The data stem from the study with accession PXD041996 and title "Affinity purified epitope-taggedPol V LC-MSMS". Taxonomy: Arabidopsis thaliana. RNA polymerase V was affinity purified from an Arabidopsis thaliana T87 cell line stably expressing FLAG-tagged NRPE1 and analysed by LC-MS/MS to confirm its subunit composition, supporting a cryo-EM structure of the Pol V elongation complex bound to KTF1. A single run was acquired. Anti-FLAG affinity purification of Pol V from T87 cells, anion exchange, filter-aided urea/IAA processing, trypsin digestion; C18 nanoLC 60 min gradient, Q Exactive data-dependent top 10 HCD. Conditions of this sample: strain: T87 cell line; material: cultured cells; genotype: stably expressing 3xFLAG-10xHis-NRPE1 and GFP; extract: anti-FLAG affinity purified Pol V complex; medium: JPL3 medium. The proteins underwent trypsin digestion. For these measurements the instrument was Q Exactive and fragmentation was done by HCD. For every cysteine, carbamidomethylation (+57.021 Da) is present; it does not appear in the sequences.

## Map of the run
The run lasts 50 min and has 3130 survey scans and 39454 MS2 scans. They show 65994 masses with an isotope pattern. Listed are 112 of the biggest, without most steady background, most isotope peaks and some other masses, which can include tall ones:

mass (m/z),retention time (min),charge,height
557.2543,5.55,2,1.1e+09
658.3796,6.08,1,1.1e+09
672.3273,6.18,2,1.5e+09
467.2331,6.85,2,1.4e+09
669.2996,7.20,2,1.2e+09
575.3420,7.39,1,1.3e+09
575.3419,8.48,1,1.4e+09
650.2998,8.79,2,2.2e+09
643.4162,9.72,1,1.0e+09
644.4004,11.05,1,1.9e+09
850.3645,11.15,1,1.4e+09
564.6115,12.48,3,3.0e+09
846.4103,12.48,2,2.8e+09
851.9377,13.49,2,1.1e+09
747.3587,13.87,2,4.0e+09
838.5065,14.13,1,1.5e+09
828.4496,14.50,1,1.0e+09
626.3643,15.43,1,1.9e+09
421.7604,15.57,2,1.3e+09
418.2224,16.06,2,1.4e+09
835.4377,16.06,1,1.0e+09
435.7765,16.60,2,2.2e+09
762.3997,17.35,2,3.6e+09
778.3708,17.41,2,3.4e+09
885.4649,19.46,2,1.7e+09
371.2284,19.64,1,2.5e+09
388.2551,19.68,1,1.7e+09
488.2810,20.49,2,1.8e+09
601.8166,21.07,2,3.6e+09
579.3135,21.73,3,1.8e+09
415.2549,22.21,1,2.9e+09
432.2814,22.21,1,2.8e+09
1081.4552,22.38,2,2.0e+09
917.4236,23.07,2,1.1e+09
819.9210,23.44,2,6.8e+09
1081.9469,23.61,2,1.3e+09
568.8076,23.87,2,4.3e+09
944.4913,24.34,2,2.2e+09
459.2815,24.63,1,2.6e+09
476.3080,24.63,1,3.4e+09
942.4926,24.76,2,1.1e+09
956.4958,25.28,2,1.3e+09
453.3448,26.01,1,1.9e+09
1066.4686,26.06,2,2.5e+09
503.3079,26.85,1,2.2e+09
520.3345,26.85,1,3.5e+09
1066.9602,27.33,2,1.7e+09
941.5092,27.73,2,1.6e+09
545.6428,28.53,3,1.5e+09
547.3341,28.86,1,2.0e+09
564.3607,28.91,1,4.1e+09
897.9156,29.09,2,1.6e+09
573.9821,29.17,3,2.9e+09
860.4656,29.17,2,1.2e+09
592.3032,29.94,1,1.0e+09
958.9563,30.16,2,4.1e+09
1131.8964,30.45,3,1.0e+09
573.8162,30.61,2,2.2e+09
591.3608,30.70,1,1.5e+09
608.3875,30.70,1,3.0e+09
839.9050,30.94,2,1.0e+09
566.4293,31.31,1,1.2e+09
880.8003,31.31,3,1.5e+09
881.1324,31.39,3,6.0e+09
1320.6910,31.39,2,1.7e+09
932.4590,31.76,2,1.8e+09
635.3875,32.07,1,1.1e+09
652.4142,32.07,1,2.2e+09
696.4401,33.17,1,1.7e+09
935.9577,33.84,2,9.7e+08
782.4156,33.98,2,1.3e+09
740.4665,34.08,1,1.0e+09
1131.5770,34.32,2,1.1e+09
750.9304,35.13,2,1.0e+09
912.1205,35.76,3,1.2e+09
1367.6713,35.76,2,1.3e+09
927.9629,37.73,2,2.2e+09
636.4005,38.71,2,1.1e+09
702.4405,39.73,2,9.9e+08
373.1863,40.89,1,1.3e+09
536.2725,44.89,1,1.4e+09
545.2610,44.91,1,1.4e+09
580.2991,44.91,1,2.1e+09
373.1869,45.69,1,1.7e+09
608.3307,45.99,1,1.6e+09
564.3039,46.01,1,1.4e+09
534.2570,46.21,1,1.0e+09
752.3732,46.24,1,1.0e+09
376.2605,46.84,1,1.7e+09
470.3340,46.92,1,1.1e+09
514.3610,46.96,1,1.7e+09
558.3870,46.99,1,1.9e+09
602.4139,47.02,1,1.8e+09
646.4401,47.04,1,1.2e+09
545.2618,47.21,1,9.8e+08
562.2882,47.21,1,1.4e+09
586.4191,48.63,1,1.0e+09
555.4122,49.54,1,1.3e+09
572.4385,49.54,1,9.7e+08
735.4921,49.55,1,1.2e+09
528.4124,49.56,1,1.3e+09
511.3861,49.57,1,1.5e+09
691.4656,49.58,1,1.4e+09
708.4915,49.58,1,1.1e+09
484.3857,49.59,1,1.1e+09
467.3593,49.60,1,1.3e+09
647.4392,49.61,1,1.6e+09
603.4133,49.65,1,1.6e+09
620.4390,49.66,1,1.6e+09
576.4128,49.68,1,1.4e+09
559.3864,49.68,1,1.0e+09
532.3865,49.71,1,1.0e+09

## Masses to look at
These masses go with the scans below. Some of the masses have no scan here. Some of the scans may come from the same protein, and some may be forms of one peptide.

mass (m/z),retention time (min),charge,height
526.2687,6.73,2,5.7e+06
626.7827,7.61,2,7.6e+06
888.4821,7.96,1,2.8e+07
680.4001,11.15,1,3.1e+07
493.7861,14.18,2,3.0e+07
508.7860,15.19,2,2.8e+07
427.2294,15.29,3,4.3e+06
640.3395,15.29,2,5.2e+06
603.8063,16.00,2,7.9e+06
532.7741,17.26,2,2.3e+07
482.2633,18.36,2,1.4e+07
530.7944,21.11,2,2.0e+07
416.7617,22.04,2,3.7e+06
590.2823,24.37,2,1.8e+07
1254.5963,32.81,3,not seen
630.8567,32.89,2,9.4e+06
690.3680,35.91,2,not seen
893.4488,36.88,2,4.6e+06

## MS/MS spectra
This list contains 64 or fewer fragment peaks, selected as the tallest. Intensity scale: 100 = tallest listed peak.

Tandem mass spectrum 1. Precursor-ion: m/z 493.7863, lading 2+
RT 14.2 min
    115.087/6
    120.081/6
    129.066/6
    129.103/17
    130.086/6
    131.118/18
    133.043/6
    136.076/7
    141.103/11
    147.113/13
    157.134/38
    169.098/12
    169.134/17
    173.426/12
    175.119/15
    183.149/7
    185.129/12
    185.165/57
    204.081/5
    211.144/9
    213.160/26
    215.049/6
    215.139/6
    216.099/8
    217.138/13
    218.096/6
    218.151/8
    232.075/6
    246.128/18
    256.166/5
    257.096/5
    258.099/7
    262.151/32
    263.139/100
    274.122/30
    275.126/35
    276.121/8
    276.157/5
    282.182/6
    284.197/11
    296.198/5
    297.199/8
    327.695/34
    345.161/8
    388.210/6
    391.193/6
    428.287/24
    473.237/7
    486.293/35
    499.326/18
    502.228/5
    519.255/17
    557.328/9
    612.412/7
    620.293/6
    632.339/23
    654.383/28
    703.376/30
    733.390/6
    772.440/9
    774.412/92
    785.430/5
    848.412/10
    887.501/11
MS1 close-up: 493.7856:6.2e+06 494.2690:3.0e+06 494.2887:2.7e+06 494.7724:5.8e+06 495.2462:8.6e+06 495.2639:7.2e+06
Fragment annotation:
* 175.119 = y1
* 262.151 = y2
* 391.193 = y3
* 519.255 = y4
* 632.339 = y5
* 703.376 = y6
* 774.412 = y7
* 887.501 = y8
* 213.160 = b2
* 284.197 = b3
* 502.228 = y4-NH3
* 185.165 = a2
* 256.166 = internal LAA
Candidate: VLAALQESR
Assignment confidence: near certain
Lower-ranked matches: nothing close
Protein: Lon protease homolog 1, mitochondrial (LON1, P93655) (or a close relative)

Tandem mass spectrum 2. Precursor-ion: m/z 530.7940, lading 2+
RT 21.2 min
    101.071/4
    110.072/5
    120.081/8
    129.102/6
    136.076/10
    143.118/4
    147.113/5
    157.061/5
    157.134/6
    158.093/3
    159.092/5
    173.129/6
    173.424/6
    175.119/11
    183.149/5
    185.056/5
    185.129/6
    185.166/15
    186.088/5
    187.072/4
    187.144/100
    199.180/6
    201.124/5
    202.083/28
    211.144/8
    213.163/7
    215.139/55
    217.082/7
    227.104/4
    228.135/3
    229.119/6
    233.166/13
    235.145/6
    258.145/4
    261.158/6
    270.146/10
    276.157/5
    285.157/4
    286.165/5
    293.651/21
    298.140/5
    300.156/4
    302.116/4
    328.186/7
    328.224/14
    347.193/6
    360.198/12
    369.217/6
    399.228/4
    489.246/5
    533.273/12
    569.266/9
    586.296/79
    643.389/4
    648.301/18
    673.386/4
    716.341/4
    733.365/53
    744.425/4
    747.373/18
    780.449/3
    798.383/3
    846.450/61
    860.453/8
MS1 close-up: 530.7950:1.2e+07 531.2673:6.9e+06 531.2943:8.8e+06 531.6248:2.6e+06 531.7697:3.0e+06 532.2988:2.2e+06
Fragment annotation:
* 175.119 = y1
* 360.198 = y3
* 489.246 = y4
* 586.296 = y5
* 293.651 = y5 2+
* 733.365 = y6
* 846.450 = y7
* 215.139 = b2
* 328.224 = b3
* 158.093 = y1-NH3
* 569.266 = y5-NH3
* 716.341 = y6-NH3
* 187.144 = a2
* 186.088 = internal AN
* 227.104 = internal PE
* 233.166 = internal IF-CO
* 261.158 = internal IF
* 298.140 = internal PEA
* 120.081 = imm F
Candidate: TIIFPEANR
Assignment confidence: near certain
Lower-ranked matches: nothing close
Protein: Lon protease homolog 1, mitochondrial (LON1, P93655) (or a close relative)

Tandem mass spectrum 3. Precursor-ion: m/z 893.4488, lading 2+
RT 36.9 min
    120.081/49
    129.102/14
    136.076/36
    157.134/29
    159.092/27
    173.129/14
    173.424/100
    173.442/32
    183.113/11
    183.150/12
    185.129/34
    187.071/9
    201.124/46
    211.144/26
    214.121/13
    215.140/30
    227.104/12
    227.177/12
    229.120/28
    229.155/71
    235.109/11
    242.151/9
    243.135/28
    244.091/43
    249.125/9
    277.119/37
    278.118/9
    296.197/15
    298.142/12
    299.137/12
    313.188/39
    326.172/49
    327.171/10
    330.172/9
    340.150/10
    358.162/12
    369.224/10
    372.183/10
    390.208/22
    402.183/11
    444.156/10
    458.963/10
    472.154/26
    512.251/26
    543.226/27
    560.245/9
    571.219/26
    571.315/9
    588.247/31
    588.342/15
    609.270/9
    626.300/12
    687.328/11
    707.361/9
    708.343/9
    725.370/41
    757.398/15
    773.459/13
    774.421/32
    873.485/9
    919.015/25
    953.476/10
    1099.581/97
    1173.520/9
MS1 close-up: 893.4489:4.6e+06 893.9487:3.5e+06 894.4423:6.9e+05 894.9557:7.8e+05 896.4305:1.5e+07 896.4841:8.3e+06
Fragment annotation:
* 588.342 = y5
* 774.421 = y6
* 873.485 = y7
* 1099.581 = y9
* 187.071 = b2
* 244.091 = b3
* 588.247 = b6
* 129.102 = y1-H2O
* 571.315 = y5-NH3
* 757.398 = y6-NH3
* 472.154 = b5-NH3
* 571.219 = b6-NH3
* 296.197 = internal VVP
* 313.188 = internal NVV
* 326.172 = internal VPE
* 402.183 = internal GMNV
* 512.251 = internal PEVW
* 159.092 = imm W
Candidate: ADGMNVVPEVWNVLDK
Assignment confidence: very likely
Lower-ranked matches: nothing close
Protein: Glucose-6-phosphate isomerase, cytosolic (PGIC, P34795)

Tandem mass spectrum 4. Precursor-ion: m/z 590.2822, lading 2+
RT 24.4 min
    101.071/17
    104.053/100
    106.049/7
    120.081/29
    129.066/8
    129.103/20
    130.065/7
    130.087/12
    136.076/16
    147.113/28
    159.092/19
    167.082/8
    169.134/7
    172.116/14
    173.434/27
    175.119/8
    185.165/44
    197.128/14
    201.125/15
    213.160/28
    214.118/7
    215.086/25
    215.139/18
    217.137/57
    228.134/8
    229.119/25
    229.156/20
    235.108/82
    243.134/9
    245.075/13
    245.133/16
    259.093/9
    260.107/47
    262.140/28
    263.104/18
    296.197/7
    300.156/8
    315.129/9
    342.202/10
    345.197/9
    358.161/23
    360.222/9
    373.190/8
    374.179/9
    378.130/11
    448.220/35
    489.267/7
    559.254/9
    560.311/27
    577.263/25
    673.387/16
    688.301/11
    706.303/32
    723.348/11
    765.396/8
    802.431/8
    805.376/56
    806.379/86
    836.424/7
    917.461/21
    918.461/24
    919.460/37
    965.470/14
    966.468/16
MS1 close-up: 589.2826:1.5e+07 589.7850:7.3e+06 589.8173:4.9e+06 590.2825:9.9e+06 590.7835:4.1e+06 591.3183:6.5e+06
Fragment annotation:
* 147.113 = y1
* 360.222 = y3
* 489.267 = y4
* 560.311 = y5
* 673.387 = y6
* 802.431 = y7
* 917.461 = y8
* 263.104 = b2
* 378.130 = b3
* 129.103 = y1-H2O
* 130.087 = y1-NH3
* 229.156 = y2-NH3
* 235.108 = a2
* 315.129 = internal AEN
* 358.161 = internal DEL
* 120.081 = imm F
* 918.461 = y8 iso1
Candidate: DFDELAENVK
Assignment confidence: near certain
Lower-ranked matches: nothing close
Protein: Lon protease homolog 1, mitochondrial (LON1, P93655)

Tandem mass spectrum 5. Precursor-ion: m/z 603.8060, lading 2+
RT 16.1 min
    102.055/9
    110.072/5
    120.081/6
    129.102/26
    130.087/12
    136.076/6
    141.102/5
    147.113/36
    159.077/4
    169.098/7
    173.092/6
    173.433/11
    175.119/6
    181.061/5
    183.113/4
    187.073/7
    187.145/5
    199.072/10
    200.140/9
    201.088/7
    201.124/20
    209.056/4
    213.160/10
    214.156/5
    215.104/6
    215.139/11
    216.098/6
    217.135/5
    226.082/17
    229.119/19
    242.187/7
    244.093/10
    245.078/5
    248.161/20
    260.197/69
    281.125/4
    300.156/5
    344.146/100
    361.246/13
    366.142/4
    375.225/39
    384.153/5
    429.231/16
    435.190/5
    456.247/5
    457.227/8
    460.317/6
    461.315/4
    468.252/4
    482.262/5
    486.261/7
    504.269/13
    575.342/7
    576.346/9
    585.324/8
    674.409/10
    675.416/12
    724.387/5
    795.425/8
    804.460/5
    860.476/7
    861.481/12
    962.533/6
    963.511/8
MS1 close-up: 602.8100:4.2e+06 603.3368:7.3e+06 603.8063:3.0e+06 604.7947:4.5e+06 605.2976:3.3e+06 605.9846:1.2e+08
Fragment annotation:
* 147.113 = y1
* 260.197 = y2
* 724.387 = y6
* 795.425 = y7
* 963.511 = y9
* 482.262 = y9 2+
* 244.093 = b2
* 129.102 = y1-H2O
* 130.087 = y1-NH3
* 242.187 = y2-H2O
* 226.082 = b2-H2O
* 102.055 = a1
* 216.098 = a2
* 435.190 = internal AAYE
* 136.076 = imm Y
Candidate: ENPAAYETAIK
Assignment confidence: near certain
Lower-ranked matches: nothing close
Protein: Chorismate mutase 3, chloroplastic (CM3, Q9C544)

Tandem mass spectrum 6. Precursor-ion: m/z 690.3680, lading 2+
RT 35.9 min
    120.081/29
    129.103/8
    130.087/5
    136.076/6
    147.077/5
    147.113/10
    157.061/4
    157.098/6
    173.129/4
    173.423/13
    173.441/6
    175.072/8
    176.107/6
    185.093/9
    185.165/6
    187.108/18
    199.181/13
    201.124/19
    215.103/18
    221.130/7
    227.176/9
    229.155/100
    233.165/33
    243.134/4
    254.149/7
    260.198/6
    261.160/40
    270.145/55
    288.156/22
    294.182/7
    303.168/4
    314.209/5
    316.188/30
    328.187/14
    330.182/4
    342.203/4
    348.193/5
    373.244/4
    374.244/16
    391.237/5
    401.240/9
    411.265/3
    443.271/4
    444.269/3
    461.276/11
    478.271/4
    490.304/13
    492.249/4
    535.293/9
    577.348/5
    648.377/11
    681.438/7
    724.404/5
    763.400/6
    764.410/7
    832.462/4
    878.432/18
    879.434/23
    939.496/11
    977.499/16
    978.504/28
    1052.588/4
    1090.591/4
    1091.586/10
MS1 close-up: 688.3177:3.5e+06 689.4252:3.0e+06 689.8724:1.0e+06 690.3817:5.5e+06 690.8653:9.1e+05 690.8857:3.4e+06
Fragment annotation:
* 147.113 = y1
* 492.249 = y4
* 832.462 = y7
* 129.103 = y1-H2O
* 130.087 = y1-NH3
* 221.130 = a2
* 120.081 = imm F
Candidate: FTDALNLIDVMK
Assignment confidence: likely
Lower-ranked matches: nothing close
Protein: Pentatricopeptide repeat-containing protein At3g13150 (At3g13150, Q9LK58), if the peptide is right

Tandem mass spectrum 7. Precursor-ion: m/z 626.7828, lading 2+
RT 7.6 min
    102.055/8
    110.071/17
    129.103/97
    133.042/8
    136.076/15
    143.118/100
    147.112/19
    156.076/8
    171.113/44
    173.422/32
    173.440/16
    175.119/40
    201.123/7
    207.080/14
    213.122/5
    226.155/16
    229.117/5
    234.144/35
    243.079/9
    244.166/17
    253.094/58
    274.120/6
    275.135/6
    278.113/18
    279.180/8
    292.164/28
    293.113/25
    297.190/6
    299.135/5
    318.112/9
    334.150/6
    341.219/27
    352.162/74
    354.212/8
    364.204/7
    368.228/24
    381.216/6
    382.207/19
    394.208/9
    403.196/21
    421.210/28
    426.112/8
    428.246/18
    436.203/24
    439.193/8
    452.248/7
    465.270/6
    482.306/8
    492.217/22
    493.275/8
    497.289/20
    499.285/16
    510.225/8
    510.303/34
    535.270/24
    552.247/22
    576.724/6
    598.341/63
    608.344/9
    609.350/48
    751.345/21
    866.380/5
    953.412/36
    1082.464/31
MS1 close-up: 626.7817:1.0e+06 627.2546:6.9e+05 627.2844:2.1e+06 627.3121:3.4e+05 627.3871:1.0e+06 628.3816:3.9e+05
Fragment annotation:
* 147.112 = y1
* 234.144 = y2
* 436.203 = y4
* 535.270 = y5
* 751.345 = y7
* 866.380 = y8
* 953.412 = y9
* 171.113 = b2
* 129.103 = y1-H2O
* 143.118 = a2
* 102.055 = imm E
Candidate: AVESDSEVSDSK
Assignment confidence: near certain
Lower-ranked matches: nothing close
Protein: Lon protease homolog 1, mitochondrial (LON1, P93655)

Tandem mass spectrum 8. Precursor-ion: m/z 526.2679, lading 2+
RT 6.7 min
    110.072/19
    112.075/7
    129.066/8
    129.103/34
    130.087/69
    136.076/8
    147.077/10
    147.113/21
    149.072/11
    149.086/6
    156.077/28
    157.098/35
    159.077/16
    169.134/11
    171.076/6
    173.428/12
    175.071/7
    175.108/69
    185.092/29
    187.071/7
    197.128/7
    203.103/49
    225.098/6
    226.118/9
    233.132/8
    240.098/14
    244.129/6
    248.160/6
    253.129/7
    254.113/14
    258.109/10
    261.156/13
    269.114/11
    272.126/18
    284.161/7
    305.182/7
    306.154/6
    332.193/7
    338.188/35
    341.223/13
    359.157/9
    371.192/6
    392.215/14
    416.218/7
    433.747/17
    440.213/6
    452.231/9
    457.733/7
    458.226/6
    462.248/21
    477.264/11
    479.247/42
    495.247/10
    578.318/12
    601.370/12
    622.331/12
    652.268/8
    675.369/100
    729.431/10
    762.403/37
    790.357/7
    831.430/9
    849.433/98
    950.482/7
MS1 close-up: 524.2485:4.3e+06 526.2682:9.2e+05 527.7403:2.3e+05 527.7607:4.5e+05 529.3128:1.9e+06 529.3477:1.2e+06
Fragment annotation:
* 147.113 = y1
* 305.182 = y3
* 392.215 = y4
* 479.247 = y5
* 578.318 = y6
* 675.369 = y7
* 338.188 = y7 2+
* 762.403 = y8
* 849.433 = y9
* 950.482 = y10
* 203.103 = b2
* 129.103 = y1-H2O
* 130.087 = y1-NH3
* 831.430 = y9-H2O
* 416.218 = y9-H2O 2+
* 185.092 = b2-H2O
* 272.126 = b3-H2O
* 359.157 = b4-H2O
* 175.108 = a2
* 147.077 = internal SS-CO
* 159.077 = internal SA
* 169.134 = internal PV-CO
* 175.071 = internal SS
* 197.128 = internal PV
* 284.161 = internal SPV
* 371.192 = internal SSPV
* 458.226 = internal PVSSS
Candidate: TTSSPVSSSAK
Assignment confidence: near certain
Lower-ranked matches: nothing close
Protein: Pentatricopeptide repeat-containing protein At3g13150 (At3g13150, Q9LK58)

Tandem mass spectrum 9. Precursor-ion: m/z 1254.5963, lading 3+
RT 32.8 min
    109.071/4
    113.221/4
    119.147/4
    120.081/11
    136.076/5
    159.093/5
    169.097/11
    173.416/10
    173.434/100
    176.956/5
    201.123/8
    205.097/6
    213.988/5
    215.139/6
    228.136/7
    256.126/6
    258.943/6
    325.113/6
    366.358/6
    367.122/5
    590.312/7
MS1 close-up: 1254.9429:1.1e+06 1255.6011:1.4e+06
Fragment annotation: no ion series assigned
Candidate: none found

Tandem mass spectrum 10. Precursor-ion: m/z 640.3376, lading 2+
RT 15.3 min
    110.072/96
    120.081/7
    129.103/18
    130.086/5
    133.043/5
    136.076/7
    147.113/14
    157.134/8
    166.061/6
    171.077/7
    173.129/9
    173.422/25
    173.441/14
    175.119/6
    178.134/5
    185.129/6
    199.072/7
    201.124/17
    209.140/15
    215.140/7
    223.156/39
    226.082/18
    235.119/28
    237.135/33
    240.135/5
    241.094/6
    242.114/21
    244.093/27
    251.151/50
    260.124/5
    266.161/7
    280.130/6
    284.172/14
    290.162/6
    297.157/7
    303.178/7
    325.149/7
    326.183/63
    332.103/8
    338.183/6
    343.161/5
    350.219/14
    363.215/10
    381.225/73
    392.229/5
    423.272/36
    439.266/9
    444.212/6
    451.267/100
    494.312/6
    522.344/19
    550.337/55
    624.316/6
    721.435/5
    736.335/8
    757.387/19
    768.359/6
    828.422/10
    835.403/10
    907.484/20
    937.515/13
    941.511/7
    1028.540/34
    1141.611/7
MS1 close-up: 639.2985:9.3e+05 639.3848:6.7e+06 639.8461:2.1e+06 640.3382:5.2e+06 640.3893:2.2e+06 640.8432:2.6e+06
Fragment annotation:
* 147.113 = y1
* 284.172 = y2
* 381.225 = y3
* 494.312 = y4
* 721.435 = y6
* 937.515 = y8
* 244.093 = b2
* 343.161 = b3
* 129.103 = y1-H2O
* 130.086 = y1-NH3
* 266.161 = y2-H2O
* 363.215 = y3-H2O
* 226.082 = b2-H2O
* 325.149 = b3-H2O
* 768.359 = b7-H2O
* 444.212 = internal SENL
* 110.072 = imm H
Candidate: ENVSENLIPHK
Assignment confidence: near certain
Lower-ranked matches: nothing close
Protein: Glucose-6-phosphate isomerase, cytosolic (PGIC, P34795)

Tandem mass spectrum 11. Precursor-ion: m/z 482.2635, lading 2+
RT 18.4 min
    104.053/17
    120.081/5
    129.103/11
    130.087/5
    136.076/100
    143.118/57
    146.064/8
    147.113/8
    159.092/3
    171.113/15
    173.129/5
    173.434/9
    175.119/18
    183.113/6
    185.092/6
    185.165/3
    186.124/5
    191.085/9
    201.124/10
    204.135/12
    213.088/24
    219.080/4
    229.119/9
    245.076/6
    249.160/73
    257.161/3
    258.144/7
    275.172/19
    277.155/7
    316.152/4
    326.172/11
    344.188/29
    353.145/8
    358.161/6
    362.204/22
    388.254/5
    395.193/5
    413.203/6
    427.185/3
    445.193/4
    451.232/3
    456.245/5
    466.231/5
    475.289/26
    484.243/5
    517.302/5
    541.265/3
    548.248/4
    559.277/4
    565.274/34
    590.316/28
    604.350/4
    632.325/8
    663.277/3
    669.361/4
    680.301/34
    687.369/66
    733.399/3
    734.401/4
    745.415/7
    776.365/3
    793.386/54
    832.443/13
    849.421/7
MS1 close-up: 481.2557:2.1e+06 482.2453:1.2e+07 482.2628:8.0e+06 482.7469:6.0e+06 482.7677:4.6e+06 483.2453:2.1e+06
Fragment annotation:
* 147.113 = y1
* 204.135 = y2
* 275.172 = y3
* 362.204 = y4
* 475.289 = y5
* 590.316 = y6
* 687.369 = y7
* 344.188 = y7 2+
* 277.155 = b2
* 129.103 = y1-H2O
* 130.087 = y1-NH3
* 186.124 = y2-H2O
* 257.161 = y3-H2O
* 258.144 = y3-NH3
* 669.361 = y7-H2O
* 249.160 = a2
* 173.129 = internal LS-CO
* 183.113 = internal LS-H2O
* 185.092 = internal PD-CO
* 201.124 = internal LS
* 213.088 = internal PD
* 229.119 = internal DL
* 316.152 = internal DLS
* 326.172 = internal LPD
* 413.203 = internal PDLS
* 484.243 = internal PDLSA
* 541.265 = internal PDLSAG
* 136.076 = imm Y
Candidate: YLPDLSAGK
Assignment confidence: near certain
Lower-ranked matches: nothing close
Protein: Pentatricopeptide repeat-containing protein At3g13150 (At3g13150, Q9LK58)

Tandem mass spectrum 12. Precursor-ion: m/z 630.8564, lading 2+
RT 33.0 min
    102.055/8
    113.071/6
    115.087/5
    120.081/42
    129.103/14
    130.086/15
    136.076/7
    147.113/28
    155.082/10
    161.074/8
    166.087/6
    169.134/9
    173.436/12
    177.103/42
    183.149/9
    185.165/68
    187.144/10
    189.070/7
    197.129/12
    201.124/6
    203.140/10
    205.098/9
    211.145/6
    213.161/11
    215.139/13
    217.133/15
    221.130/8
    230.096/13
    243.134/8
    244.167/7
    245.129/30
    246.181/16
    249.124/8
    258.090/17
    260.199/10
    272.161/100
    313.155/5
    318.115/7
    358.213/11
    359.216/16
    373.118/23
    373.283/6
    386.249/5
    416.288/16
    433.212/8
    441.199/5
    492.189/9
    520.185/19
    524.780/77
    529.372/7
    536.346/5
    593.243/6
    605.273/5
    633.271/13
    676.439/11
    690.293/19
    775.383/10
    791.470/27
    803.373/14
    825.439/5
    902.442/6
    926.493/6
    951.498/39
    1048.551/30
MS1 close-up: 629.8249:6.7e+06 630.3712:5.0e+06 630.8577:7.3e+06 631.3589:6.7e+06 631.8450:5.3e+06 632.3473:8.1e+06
Fragment annotation:
* 147.113 = y1
* 246.181 = y2
* 416.288 = y4
* 529.372 = y5
* 676.439 = y6
* 791.470 = y7
* 951.498 = y8
* 1048.551 = y9
* 524.780 = y9 2+
* 213.161 = b2
* 902.442 = b8
* 129.103 = y1-H2O
* 130.086 = y1-NH3
* 185.165 = a2
* 373.118 = internal PCD
* 433.212 = internal DFIG
* 520.185 = internal PCDF
* 633.271 = internal PCDFI
* 690.293 = internal PCDFIG
* 120.081 = imm F
Candidate: VIPCDFIGIVK
Assignment confidence: near certain
Lower-ranked matches: nothing close
Protein: Glucose-6-phosphate isomerase, cytosolic (PGIC, P34795)

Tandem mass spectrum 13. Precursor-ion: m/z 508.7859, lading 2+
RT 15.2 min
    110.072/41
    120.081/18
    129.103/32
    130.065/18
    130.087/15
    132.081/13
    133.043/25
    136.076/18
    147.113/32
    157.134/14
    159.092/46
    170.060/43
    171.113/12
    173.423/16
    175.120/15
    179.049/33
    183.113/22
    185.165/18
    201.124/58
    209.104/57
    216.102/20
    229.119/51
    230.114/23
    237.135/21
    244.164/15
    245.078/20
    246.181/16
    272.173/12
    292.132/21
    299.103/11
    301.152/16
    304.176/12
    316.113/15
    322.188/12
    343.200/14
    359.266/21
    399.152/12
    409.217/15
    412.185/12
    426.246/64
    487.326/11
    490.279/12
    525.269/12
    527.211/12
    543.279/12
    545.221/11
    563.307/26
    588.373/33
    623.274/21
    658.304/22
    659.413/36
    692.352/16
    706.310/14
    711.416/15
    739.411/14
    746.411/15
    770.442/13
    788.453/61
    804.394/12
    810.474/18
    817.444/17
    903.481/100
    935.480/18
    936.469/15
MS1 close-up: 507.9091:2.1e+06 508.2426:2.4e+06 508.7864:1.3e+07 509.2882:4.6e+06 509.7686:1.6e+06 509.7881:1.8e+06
Fragment annotation:
* 147.113 = y1
* 246.181 = y2
* 359.266 = y3
* 487.326 = y4
* 244.164 = y4 2+
* 588.373 = y5
* 659.413 = y6
* 788.453 = y7
* 903.481 = y8
* 229.119 = b2
* 658.304 = b6
* 129.103 = y1-H2O
* 130.087 = y1-NH3
* 770.442 = y7-H2O
* 201.124 = a2
* 301.152 = internal ATQ
* 316.113 = internal DEA
* 343.200 = internal TQL
Candidate: IDEATQLVK
Assignment confidence: near certain
Lower-ranked matches: nothing close
Protein: Pentatricopeptide repeat-containing protein At3g13150 (At3g13150, Q9LK58)

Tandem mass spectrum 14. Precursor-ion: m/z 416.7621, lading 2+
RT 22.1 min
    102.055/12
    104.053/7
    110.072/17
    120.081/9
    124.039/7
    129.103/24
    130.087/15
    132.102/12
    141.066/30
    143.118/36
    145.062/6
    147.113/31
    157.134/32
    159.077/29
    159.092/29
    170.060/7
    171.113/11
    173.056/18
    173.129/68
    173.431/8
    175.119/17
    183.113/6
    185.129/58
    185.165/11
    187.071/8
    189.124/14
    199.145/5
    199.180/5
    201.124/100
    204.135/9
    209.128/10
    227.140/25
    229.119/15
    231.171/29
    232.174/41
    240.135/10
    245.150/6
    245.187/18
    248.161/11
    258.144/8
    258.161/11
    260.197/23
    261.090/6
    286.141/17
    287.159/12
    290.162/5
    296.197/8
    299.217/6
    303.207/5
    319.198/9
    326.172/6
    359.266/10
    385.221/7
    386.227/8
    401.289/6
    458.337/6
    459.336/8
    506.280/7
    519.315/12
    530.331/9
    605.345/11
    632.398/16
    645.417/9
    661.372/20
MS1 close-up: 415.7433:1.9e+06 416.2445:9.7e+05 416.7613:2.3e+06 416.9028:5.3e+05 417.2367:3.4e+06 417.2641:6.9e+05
Fragment annotation:
* 147.113 = y1
* 248.161 = y2
* 319.198 = y3
* 519.315 = y5
* 632.398 = y6
* 201.124 = b2
* 129.103 = y1-H2O
* 130.087 = y1-NH3
* 183.113 = b2-H2O
* 296.197 = b3-H2O
* 173.129 = a2
Candidate: SLLSLATK
Assignment confidence: near certain
Lower-ranked matches: nothing close
Protein: Lon protease homolog 1, mitochondrial (LON1, P93655)

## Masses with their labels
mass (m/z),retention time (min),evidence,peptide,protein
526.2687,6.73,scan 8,TTSSPVSSSAK,At3g13150
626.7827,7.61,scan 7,AVESDSEVSDSK,LON1
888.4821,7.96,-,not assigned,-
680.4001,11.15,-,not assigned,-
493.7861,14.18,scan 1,VLAALQESR,LON1 (or a close relative)
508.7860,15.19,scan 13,IDEATQLVK,At3g13150
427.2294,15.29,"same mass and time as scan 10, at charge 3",ENVSENLIPHK,PGIC
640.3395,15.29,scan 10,ENVSENLIPHK,PGIC
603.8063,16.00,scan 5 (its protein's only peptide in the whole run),ENPAAYETAIK,CM3 (rests on one peptide)
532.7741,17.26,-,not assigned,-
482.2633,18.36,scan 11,YLPDLSAGK,At3g13150
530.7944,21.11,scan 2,TIIFPEANR,LON1 (or a close relative)
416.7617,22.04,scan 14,SLLSLATK,LON1
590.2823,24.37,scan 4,DFDELAENVK,LON1
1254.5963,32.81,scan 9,not assigned,-
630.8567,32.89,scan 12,VIPCDFIGIVK,PGIC
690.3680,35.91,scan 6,FTDALNLIDVMK (uncertain),"At3g13150, if the peptide is right"
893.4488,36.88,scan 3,ADGMNVVPEVWNVLDK,PGIC

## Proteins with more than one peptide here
- Scans 1, 2, 4, 7 and 14: 5 peptides of Lon protease homolog 1, mitochondrial (LON1, P93655). These scans cover residues 71-82, 125-133, 849-856, 895-903 and 905-914 of its 940 residues. 2 of the peptides could also come from a close relative.
- Scans 3, 10 and 12: 3 peptides of Glucose-6-phosphate isomerase, cytosolic (PGIC, P34795). These scans cover residues 111-126, 403-413 and 454-464 of its 560 residues.
- Scans 8, 11 and 13: 3 peptides of Pentatricopeptide repeat-containing protein At3g13150 (At3g13150, Q9LK58). These scans cover residues 384-392, 402-410 and 413-423 of its 551 residues. Scan 6 may belong here too.